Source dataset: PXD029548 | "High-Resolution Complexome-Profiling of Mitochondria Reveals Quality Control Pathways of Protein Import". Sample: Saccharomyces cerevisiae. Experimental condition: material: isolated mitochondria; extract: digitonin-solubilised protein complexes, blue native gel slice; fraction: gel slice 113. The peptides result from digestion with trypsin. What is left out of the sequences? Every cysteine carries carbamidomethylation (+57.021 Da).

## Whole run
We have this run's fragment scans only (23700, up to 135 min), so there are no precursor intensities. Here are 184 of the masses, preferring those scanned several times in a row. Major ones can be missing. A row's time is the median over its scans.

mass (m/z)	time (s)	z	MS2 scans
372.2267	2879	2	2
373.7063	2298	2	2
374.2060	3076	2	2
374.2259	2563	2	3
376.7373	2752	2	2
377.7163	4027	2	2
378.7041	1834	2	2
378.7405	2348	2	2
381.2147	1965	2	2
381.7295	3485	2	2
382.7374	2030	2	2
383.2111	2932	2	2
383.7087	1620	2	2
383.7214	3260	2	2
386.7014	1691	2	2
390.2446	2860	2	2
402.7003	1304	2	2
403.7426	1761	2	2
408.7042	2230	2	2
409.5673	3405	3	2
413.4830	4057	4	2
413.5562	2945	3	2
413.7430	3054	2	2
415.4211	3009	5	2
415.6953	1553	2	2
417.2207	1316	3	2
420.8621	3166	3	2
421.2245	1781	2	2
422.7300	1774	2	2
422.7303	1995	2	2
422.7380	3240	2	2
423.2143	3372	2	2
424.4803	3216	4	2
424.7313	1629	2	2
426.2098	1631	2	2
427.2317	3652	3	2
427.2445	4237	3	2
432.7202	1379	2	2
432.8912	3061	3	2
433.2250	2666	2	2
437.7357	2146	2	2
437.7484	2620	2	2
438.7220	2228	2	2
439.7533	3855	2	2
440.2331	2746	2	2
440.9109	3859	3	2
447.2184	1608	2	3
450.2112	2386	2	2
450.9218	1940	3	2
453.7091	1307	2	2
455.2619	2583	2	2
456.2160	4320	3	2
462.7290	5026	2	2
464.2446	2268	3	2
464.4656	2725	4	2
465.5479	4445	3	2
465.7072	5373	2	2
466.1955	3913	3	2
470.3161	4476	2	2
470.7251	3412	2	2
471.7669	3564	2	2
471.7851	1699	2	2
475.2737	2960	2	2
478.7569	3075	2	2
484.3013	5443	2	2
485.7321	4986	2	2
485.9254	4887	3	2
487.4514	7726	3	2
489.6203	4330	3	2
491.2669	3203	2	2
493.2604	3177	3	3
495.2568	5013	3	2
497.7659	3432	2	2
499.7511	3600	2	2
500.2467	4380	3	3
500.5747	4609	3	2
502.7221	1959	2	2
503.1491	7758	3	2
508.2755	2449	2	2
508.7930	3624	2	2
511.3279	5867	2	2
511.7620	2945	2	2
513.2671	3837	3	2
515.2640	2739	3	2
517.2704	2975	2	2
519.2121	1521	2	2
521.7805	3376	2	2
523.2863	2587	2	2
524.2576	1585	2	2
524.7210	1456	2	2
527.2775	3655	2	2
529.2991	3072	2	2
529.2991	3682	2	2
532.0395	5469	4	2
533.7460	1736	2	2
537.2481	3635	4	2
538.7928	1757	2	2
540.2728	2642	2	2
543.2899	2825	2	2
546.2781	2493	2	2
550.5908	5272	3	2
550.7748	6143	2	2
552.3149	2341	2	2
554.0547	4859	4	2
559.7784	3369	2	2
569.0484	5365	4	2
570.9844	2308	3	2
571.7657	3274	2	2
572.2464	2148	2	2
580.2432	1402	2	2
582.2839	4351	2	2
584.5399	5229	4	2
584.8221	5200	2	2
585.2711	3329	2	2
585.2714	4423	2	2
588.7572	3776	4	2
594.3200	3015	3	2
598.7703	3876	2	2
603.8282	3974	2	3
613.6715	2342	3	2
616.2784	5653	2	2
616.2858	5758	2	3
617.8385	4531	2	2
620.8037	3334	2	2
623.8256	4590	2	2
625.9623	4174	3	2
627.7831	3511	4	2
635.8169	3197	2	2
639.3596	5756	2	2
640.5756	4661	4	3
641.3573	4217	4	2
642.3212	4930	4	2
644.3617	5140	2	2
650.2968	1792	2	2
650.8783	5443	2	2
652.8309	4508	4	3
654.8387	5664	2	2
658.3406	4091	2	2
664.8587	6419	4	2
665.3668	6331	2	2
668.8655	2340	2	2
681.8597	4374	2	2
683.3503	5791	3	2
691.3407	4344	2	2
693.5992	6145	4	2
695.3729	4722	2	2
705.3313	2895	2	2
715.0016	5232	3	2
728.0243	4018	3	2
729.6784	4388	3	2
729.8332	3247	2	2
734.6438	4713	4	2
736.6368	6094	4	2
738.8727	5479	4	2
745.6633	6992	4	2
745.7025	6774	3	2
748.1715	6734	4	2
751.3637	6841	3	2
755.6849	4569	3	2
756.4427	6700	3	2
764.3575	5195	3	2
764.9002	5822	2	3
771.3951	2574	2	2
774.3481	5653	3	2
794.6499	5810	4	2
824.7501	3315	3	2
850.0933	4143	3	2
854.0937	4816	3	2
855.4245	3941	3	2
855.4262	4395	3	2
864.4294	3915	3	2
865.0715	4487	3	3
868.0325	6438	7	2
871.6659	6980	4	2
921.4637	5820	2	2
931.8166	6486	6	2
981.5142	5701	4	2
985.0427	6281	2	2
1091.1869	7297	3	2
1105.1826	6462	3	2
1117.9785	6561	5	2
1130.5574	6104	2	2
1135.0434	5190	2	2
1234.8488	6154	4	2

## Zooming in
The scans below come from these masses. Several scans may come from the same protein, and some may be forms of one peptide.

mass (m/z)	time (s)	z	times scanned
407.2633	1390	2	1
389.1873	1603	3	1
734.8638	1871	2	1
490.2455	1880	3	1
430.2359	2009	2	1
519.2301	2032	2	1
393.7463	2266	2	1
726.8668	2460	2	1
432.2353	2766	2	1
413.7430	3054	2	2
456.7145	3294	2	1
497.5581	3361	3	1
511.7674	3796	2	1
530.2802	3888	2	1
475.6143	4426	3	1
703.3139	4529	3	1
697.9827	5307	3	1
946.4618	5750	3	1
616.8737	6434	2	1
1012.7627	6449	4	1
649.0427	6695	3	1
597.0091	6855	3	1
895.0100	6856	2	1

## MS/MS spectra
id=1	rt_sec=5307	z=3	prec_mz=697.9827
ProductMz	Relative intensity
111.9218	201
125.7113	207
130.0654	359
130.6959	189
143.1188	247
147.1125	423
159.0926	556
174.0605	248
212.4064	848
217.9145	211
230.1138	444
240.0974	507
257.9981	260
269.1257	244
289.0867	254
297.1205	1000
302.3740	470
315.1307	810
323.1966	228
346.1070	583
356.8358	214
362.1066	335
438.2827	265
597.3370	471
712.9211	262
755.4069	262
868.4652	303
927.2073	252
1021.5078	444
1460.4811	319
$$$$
Ranking:
  [Acetyl]-MDGMFAM[Oxidation]PGAAAGAASPQQPK (0.70)
  [Acetyl]-MDGM[Oxidation]FAMPGAAAGAASPQQPK (0.20)
Peaks accounted for, taking the likeliest candidate: 147.1125 -> y1, 174.0605 -> b1, 289.0867 -> b2, 346.1070 -> b3, 597.3370 -> y5, 755.4069 -> y7

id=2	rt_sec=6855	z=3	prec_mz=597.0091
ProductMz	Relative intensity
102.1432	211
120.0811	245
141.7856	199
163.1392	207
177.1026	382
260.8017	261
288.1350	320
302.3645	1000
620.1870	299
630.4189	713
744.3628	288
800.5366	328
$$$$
Ranking:
  GFTLEDVVQAVGILSLK (0.60)
Peaks accounted for: 120.0811 -> F immonium, 177.1026 -> a2, 288.1350 -> b3-H2O, 630.4189 -> y6, 744.3628 -> b7-H2O, 800.5366 -> y8

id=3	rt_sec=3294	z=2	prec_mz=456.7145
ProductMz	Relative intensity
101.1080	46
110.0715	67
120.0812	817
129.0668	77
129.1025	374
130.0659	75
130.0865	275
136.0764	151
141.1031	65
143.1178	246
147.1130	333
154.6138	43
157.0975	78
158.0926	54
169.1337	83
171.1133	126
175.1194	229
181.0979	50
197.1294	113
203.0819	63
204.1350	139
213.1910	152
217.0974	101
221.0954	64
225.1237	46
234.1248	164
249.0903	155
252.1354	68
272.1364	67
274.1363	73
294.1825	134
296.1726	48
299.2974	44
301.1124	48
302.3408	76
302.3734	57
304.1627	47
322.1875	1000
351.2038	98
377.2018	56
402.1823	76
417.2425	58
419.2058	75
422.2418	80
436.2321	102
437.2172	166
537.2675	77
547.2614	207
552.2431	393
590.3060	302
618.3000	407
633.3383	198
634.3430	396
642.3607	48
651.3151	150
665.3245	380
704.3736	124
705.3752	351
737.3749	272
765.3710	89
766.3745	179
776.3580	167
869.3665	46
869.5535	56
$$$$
Ranking:
  NFNDAFGK (0.99)
Peaks accounted for: 101.1080 -> K immonium, 120.0812 -> F immonium, 129.1025 -> y1-H2O, 130.0865 -> y1-NH3, 147.1130 -> y1, 204.1350 -> y2, 234.1248 -> a2, 351.2038 -> y3, 422.2418 -> y4, 537.2675 -> y5, 651.3151 -> y6

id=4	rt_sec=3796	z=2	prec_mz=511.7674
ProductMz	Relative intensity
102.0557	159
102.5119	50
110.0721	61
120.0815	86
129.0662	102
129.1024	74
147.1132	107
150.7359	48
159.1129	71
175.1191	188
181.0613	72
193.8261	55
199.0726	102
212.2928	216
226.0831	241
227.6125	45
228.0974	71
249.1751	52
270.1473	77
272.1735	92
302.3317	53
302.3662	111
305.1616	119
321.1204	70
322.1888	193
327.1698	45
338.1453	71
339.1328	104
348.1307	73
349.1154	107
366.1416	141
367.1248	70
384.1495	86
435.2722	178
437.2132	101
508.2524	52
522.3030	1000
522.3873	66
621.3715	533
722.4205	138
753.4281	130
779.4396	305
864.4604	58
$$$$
Ranking:
  ENGTVSIFR (0.99)
Peaks accounted for: 102.0557 -> a1, 120.0815 -> F immonium, 175.1191 -> y1, 226.0831 -> b2-H2O, 305.1616 -> y2-NH3, 322.1888 -> y2, 384.1495 -> b4-H2O, 435.2722 -> y3, 522.3030 -> y4, 621.3715 -> y5, 722.4205 -> y6, 779.4396 -> y7

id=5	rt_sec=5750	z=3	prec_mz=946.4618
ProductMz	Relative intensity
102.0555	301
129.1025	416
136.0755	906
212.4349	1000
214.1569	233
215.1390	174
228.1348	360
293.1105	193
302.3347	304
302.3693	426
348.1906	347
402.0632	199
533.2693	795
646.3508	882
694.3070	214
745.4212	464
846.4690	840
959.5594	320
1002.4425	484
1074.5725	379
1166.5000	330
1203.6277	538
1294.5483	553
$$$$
Ranking:
  KLSNEDADEYEVQLEDITVLNASNK (0.90)
Peaks accounted for: 102.0555 -> E immonium, 129.1025 -> y1-H2O, 136.0755 -> Y immonium, 215.1390 -> internal-IT, 228.1348 -> internal-VQ, 348.1906 -> y3, 533.2693 -> y5, 646.3508 -> y6, 745.4212 -> y7, 846.4690 -> y8, 959.5594 -> y9, 1002.4425 -> b9, 1074.5725 -> y10, 1203.6277 -> y11, 1294.5483 -> b11

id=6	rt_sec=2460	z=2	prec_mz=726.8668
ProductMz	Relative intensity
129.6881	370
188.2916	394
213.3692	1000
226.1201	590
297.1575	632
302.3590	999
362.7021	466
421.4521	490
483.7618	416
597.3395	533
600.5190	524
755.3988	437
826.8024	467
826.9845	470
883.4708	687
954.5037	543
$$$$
Ranking:
  AMPGAAAGAASPQQPK (0.90)
Peaks accounted for: 226.1201 -> internal-PGA, 297.1575 -> internal-PGAA, 597.3395 -> y5, 755.3988 -> y7, 883.4708 -> y9, 954.5037 -> y10

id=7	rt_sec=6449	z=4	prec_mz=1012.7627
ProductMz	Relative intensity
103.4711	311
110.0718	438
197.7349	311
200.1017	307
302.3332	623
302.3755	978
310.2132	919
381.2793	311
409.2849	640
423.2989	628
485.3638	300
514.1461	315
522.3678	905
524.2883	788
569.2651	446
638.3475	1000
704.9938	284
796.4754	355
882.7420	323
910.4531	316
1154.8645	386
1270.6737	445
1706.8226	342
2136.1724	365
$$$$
Ranking:
  VPIVLPIENDEQANSNWFENFHAIATFENPHLITK (0.60)
Peaks accounted for: 110.0718 -> H immonium, 310.2132 -> b3, 409.2849 -> b4, 423.2989 -> internal-PIVL, 522.3678 -> b5, 1270.6737 -> y11, 1706.8226 -> y29-NH3²⁺

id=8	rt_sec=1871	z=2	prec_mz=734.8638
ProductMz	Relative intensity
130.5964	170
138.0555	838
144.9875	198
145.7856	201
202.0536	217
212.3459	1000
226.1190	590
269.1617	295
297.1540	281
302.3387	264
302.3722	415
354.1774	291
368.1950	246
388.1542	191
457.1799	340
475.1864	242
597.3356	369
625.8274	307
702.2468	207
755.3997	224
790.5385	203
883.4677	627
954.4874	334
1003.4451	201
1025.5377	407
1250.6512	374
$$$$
Against scan 6, this peptide measures about 15.99 Da heavier. Recurring here: that scan's y5, y7 and y9.
Ranking:
  AM[Oxidation]PGAAAGAASPQQPK (0.90)
Peaks accounted for: 226.1190 -> internal-PGA, 297.1540 -> internal-PGAA, 354.1774 -> internal-PQQ, 368.1950 -> internal-PGAAA, 597.3356 -> y5, 625.8274 -> y14²⁺, 755.3997 -> y7, 883.4677 -> y9, 1025.5377 -> y11, 1250.6512 -> y14

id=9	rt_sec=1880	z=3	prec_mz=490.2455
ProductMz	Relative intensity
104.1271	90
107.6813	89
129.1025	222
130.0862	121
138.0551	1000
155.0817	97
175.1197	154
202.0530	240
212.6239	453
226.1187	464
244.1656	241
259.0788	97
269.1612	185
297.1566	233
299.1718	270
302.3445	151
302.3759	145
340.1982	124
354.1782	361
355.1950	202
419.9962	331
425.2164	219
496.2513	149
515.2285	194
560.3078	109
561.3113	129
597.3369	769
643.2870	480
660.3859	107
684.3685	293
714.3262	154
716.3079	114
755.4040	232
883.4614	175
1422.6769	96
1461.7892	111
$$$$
Same neutral mass as scan 8, in a different charge state and at about the same time. The peaks in common include scan 8's y5, y7 and y9.
Ranking:
  AM[Oxidation]PGAAAGAASPQQPK (0.85)
Peaks accounted for: 129.1025 -> y1-H2O, 130.0862 -> y1-NH3, 155.0817 -> b2-CH4SO, 226.1187 -> internal-PGA, 244.1656 -> y2, 297.1566 -> internal-PGAA, 299.1718 -> y5²⁺, 354.1782 -> internal-PQQ, 355.1950 -> y3-NH3, 425.2164 -> internal-PGAAAG, 515.2285 -> b6, 597.3369 -> y5, 643.2870 -> b8, 684.3685 -> y6, 714.3262 -> b9, 755.4040 -> y7, 883.4614 -> y9

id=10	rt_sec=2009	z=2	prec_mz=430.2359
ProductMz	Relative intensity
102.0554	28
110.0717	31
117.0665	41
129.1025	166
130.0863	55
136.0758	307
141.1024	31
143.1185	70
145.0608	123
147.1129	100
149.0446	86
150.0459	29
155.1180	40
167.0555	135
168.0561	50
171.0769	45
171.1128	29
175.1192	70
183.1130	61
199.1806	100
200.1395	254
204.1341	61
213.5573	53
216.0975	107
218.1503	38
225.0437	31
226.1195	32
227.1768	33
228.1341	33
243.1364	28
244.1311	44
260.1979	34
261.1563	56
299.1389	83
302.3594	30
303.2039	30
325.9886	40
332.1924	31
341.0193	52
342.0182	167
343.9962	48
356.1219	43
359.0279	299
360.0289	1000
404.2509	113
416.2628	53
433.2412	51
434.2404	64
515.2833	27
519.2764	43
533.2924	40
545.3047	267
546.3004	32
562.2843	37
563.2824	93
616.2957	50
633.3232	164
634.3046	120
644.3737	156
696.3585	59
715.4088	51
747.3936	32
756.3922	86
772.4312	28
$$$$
Ranking:
  SGAVEQLR (0.99)
Peaks accounted for: 102.0554 -> E immonium, 117.0665 -> a2, 145.0608 -> b2, 175.1192 -> y1, 216.0975 -> b3, 416.2628 -> y3, 545.3047 -> y4, 644.3737 -> y5, 715.4088 -> y6, 772.4312 -> y7
Apparently also in the isolation window: YYETVGK [z=2] - 147.1129 -> y1, 204.1341 -> y2, 303.2039 -> y3, 404.2509 -> y4, 533.2924 -> y5, 696.3585 -> y6

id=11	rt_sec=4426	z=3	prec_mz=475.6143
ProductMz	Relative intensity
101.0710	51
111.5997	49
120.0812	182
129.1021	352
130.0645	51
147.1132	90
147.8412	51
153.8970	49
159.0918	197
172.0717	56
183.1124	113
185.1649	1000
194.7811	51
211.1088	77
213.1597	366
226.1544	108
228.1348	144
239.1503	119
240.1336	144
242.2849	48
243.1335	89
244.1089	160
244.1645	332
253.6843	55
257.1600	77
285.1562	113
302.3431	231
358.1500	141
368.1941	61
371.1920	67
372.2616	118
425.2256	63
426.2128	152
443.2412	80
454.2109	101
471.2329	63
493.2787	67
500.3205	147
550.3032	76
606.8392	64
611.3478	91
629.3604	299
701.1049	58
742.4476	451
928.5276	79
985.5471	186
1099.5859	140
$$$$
Ranking:
  IVLNGWIEQKPK (0.99)
Peaks accounted for: 101.0710 -> Q immonium, 129.1021 -> y1-H2O, 147.1132 -> y1, 159.0918 -> W immonium, 172.0717 -> internal-NG, 185.1649 -> a2, 213.1597 -> b2, 226.1544 -> y2-H2O, 228.1348 -> internal-LN, 243.1335 -> internal-IE, 244.1089 -> internal-GW, 244.1645 -> y2, 257.1600 -> internal-QK, 285.1562 -> internal-LNG, 358.1500 -> internal-NGW, 371.1920 -> internal-IEQ, 372.2616 -> y3, 471.2329 -> internal-LNGW, 493.2787 -> y8²⁺, 500.3205 -> y4, 550.3032 -> y9²⁺, 606.8392 -> y10²⁺, 611.3478 -> y5-H2O, 629.3604 -> y5, 742.4476 -> y6, 928.5276 -> y7, 985.5471 -> y8, 1099.5859 -> y9

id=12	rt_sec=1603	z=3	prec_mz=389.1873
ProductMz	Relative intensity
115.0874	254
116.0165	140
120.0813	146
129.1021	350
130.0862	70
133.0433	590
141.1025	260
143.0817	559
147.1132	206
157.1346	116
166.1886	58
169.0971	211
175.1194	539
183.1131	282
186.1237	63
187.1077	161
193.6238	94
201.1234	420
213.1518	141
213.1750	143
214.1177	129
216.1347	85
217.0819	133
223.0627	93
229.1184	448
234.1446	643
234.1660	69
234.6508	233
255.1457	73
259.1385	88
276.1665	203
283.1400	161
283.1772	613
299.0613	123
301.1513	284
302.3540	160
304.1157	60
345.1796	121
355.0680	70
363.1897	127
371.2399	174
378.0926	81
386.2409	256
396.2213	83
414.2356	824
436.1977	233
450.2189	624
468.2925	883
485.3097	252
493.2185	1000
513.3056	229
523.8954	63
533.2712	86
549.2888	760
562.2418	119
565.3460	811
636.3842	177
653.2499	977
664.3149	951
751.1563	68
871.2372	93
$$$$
Ranking:
  KGDIVCGCTR (0.99)
Peaks accounted for: 133.0433 -> C(cam) immonium, 169.0971 -> b2-NH3, 175.1194 -> y1, 186.1237 -> b2, 259.1385 -> y2-NH3, 276.1665 -> y2, 283.1400 -> b3-H2O, 301.1513 -> b3, 378.0926 -> internal-CGC, 386.2409 -> a4, 396.2213 -> b4-H2O, 414.2356 -> b4, 436.1977 -> y3, 485.3097 -> a5, 493.2185 -> y4, 513.3056 -> b5, 653.2499 -> y5
Apparently also in the isolation window: AAAPPPVR [z=2] - 143.0817 -> b2, 214.1177 -> b3, 371.2399 -> y3, 468.2925 -> y4, 565.3460 -> y5, 636.3842 -> y6

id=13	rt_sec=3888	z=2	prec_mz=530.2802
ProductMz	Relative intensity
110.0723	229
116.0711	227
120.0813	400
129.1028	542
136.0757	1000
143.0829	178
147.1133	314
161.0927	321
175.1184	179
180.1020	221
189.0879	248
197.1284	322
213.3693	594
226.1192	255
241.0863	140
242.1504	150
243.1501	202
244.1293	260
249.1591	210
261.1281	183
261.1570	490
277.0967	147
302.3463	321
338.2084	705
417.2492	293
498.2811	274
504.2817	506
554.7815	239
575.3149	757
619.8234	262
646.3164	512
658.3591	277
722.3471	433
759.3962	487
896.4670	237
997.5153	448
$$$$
Ranking:
  [Gln->pyro-Glu]-QLLM[Oxidation]ASGVNK (0.99)
Peaks accounted for: 129.1028 -> y1-H2O, 147.1133 -> y1, 197.1284 -> a2, 244.1293 -> y2-NH3, 261.1570 -> y2, 338.2084 -> b3, 417.2492 -> y4, 498.2811 -> parent-CH4SO²⁺, 504.2817 -> y5, 575.3149 -> y6, 722.3471 -> y7

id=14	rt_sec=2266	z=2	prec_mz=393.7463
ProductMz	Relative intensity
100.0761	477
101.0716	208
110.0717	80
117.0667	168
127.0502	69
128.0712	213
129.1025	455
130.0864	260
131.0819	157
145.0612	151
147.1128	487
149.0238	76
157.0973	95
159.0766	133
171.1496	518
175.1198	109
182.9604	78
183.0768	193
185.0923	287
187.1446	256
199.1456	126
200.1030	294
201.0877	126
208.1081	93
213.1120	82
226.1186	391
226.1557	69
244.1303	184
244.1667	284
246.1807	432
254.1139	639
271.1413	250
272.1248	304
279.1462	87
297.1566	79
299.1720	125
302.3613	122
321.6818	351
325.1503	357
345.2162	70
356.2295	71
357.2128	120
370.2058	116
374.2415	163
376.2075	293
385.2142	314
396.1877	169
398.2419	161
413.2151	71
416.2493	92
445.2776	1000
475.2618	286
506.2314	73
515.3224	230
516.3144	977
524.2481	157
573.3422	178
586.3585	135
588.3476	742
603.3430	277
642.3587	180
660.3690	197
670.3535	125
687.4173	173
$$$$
Ranking:
  VVINSVR (0.90)
Peaks accounted for: 171.1496 -> a2, 175.1198 -> y1, 199.1456 -> b2, 475.2618 -> y4, 588.3476 -> y5, 687.4173 -> y6

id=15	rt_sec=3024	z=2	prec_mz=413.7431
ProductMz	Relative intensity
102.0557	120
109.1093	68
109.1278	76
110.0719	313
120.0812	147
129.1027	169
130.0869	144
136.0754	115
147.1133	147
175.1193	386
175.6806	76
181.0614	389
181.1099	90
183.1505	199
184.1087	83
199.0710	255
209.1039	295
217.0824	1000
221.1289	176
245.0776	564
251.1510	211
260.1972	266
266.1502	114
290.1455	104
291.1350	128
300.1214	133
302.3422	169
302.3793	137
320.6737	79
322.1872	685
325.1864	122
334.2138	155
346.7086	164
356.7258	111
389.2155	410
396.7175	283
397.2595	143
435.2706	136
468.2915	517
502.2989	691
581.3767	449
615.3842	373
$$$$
Ranking:
  NPLLVDR (0.99)
Peaks accounted for: 175.1193 -> y1, 184.1087 -> a2, 290.1455 -> y2, 325.1864 -> b3, 356.7258 -> y6²⁺, 389.2155 -> y3, 502.2989 -> y4, 615.3842 -> y5

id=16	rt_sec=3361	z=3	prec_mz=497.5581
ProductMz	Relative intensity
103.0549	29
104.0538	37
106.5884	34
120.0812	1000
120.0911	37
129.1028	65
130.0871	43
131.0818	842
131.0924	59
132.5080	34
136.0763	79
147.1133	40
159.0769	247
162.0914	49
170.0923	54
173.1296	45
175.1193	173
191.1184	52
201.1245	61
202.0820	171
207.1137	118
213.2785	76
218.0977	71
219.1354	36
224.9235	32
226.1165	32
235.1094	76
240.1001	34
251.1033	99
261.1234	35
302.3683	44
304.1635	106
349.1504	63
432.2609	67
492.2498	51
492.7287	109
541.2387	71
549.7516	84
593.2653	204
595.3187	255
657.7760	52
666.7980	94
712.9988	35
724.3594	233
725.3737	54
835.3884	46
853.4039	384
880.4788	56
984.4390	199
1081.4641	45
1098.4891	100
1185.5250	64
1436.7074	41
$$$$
Ranking:
  SAFSNMEEYKER (0.99)
Peaks accounted for: 104.0538 -> M immonium, 120.0812 -> F immonium, 131.0818 -> a2, 136.0763 -> Y immonium, 159.0769 -> b2, 175.1193 -> y1, 202.0820 -> internal-SN, 207.1137 -> internal-FS-CO, 235.1094 -> internal-FS, 304.1635 -> y2, 349.1504 -> internal-FSN, 432.2609 -> y3, 492.7287 -> y7²⁺, 541.2387 -> y8-NH3²⁺, 549.7516 -> y8²⁺, 593.2653 -> y9²⁺, 595.3187 -> y4, 666.7980 -> y10²⁺, 724.3594 -> y5, 835.3884 -> y6-H2O, 853.4039 -> y6, 984.4390 -> y7, 1081.4641 -> y8-NH3, 1098.4891 -> y8, 1185.5250 -> y9

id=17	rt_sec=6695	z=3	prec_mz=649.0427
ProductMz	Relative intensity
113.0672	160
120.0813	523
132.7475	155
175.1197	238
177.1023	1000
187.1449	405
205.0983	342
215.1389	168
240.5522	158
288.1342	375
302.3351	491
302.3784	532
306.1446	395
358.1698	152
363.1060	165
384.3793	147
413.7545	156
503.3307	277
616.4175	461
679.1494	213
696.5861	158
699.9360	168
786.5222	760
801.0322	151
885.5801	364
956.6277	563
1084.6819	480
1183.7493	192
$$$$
Ranking:
  GFTLEDVVQAVGILSLKR (0.99)
Peaks accounted for: 120.0813 -> F immonium, 175.1197 -> y1, 177.1023 -> a2, 187.1449 -> internal-TL-CO, 205.0983 -> b2, 215.1389 -> internal-TL, 288.1342 -> b3-H2O, 306.1446 -> b3, 503.3307 -> y4, 616.4175 -> y5, 786.5222 -> y7, 885.5801 -> y8, 956.6277 -> y9, 1084.6819 -> y10, 1183.7493 -> y11

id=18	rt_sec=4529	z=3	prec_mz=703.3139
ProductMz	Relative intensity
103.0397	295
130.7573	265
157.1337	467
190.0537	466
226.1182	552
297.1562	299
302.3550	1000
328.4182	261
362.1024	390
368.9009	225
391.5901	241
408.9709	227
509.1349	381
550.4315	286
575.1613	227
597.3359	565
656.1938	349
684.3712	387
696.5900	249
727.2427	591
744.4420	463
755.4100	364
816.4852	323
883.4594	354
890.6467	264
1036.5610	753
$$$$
Against scan 9, this peptide measures about 639.21 Da heavier. Shared peaks include scan 9's y5, y6, y7 and y9.
Ranking:
  [Acetyl]-M[Oxidation]DGM[Oxidation]FAMPGAAAGAASPQQPK (0.90)
Peaks accounted for: 190.0537 -> b1, 226.1182 -> internal-PGA, 297.1562 -> internal-PGAA, 362.1024 -> b3, 509.1349 -> b4, 597.3359 -> y5, 656.1938 -> b5, 684.3712 -> y6, 727.2427 -> b6, 755.4100 -> y7, 883.4594 -> y9

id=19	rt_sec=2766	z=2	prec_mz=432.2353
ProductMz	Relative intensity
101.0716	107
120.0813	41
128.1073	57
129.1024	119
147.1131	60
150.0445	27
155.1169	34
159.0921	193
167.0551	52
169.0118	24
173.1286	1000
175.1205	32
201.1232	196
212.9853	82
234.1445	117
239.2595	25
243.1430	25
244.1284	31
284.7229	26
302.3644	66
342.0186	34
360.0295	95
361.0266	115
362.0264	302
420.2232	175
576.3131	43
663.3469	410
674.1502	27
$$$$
Ranking:
  TVSGVWSK (0.99)
Peaks accounted for: 129.1024 -> y1-H2O, 147.1131 -> y1, 159.0921 -> W immonium, 173.1286 -> a2, 201.1232 -> b2, 234.1445 -> y2, 244.1284 -> internal-VSG, 420.2232 -> y3, 576.3131 -> y5, 663.3469 -> y6

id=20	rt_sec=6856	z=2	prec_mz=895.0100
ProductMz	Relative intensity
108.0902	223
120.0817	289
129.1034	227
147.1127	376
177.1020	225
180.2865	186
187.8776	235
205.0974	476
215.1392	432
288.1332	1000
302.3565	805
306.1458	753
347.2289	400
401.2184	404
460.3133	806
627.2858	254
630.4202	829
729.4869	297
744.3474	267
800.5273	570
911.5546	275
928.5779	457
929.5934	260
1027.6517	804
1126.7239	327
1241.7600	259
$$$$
Relative to scan 17, the neutral mass is about 156.10 Da lighter. The peaks in common include that scan's b2 and b3. Moved by the same mass: scan 17's y4 to 347.2289 (y3 here), y5 to 460.3133 (y4 here), y7 to 630.4202 (y6 here), y8 to 729.4869 (y7 here), y9 to 800.5273 (y8 here).
Ranking:
  GFTLEDVVQAVGILSLK (0.99)
Peaks accounted for: 120.0817 -> F immonium, 129.1034 -> y1-H2O, 147.1127 -> y1, 177.1020 -> a2, 205.0974 -> b2, 215.1392 -> internal-TL, 288.1332 -> b3-H2O, 306.1458 -> b3, 347.2289 -> y3, 401.2184 -> b4-H2O, 460.3133 -> y4, 630.4202 -> y6, 729.4869 -> y7, 744.3474 -> b7-H2O, 800.5273 -> y8, 911.5546 -> y9-NH3, 928.5779 -> y9, 1027.6517 -> y10, 1126.7239 -> y11, 1241.7600 -> y12

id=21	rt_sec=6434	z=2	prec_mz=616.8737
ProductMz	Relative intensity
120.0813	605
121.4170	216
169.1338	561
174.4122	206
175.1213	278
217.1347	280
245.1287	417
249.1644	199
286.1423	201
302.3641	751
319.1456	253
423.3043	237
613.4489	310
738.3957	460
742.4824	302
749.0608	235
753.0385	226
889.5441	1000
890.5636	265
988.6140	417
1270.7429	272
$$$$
Ranking:
  FPVFEVIILR (0.99)
Peaks accounted for: 120.0813 -> F immonium, 175.1213 -> y1, 217.1347 -> a2, 245.1287 -> b2, 613.4489 -> y5, 742.4824 -> y6, 889.5441 -> y7, 988.6140 -> y8

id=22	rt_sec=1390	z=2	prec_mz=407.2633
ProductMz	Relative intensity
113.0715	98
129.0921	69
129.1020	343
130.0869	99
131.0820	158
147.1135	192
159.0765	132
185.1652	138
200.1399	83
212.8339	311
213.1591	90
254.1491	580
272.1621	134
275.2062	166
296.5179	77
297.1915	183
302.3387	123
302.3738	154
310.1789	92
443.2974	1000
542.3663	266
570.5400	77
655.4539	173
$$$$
Ranking:
  GTLVPAKK (0.99)
Peaks accounted for: 129.1020 -> y1-H2O, 130.0869 -> y1-NH3, 131.0820 -> a2, 147.1135 -> y1, 159.0765 -> b2, 185.1652 -> internal-LV-CO, 200.1399 -> internal-AK, 213.1591 -> internal-LV, 254.1491 -> b3-H2O, 272.1621 -> b3, 275.2062 -> y2, 297.1915 -> internal-PAK, 443.2974 -> y4, 542.3663 -> y5, 655.4539 -> y6

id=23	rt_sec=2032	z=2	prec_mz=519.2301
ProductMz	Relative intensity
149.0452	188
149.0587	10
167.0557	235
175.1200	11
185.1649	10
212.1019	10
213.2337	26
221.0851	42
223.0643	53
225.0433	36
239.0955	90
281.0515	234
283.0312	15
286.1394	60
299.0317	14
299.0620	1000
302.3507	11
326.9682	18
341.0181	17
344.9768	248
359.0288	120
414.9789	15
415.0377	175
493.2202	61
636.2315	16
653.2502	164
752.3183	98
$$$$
Against scan 12, this peptide measures about 128.09 Da lighter. Recurring here: scan 12's y1, y4 and y5. Moved by the same mass: that scan's b4 to 286.1394 (b3 here).
Ranking:
  GDIVCGCTR (0.90)
Peaks accounted for: 175.1200 -> y1, 286.1394 -> b3, 493.2202 -> y4, 653.2502 -> y5, 752.3183 -> y6

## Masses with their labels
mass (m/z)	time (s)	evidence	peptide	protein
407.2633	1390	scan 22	GTLVPAKK	MSD1
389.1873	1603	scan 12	KGDIVCGCTR	MSD1
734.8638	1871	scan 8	AM[Oxidation]PGAAAGAASPQQPK	TOM6
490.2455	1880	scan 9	AM[Oxidation]PGAAAGAASPQQPK	TOM6
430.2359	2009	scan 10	SGAVEQLR	SRP101
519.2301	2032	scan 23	GDIVCGCTR	MSD1
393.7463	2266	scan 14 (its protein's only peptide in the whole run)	VVINSVR	SVP26 (rests on one peptide)
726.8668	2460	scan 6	AMPGAAAGAASPQQPK	TOM6
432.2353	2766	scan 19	TVSGVWSK	MSD1
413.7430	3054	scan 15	NPLLVDR	SEC1
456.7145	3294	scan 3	NFNDAFGK	SRP101
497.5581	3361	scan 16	SAFSNMEEYKER	MSD1
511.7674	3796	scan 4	ENGTVSIFR	MSD1
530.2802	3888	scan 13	[Gln->pyro-Glu]-QLLM[Oxidation]ASGVNK	MSD1
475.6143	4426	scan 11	IVLNGWIEQKPK	MSD1
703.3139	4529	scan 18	[Acetyl]-M[Oxidation]DGM[Oxidation]FAMPGAAAGAASPQQPK	TOM6
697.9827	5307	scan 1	[Acetyl]-MDGMFAM[Oxidation]PGAAAGAASPQQPK (site uncertain)	TOM6
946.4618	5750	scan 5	KLSNEDADEYEVQLEDITVLNASNK	MSD1
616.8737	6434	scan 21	FPVFEVIILR	MSD1
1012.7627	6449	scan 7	VPIVLPIENDEQANSNWFENFHAIATFENPHLITK (uncertain)	MSD1, if the peptide is right
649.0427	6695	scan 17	GFTLEDVVQAVGILSLKR	MSD1
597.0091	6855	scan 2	GFTLEDVVQAVGILSLK (uncertain)	MSD1, if the peptide is right
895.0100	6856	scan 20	GFTLEDVVQAVGILSLK	MSD1

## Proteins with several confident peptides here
- Scans 1, 6, 8, 9 and 18: 2 peptides of Mitochondrial import receptor subunit TOM6 (TOM6, P33448). These scans cover residues 1-21 of its 61 residues.
- Scans 3 and 10: 2 peptides of Signal recognition particle receptor subunit alpha homolog (SRP101, P32916). These scans cover residues 438-445 and 555-562 of its 621 residues.
- Scans 4, 5, 11, 12, 13, 16, 17, 19, 20, 21, 22 and 23: 12 peptides of Aspartate--tRNA ligase, mitochondrial (MSD1, P15179). These scans cover residues 50-61, 91-133, 230-239, 282-289, 303-319, 359-380 and 434-443 of its 658 residues. Scans 2 and 7 may belong here too.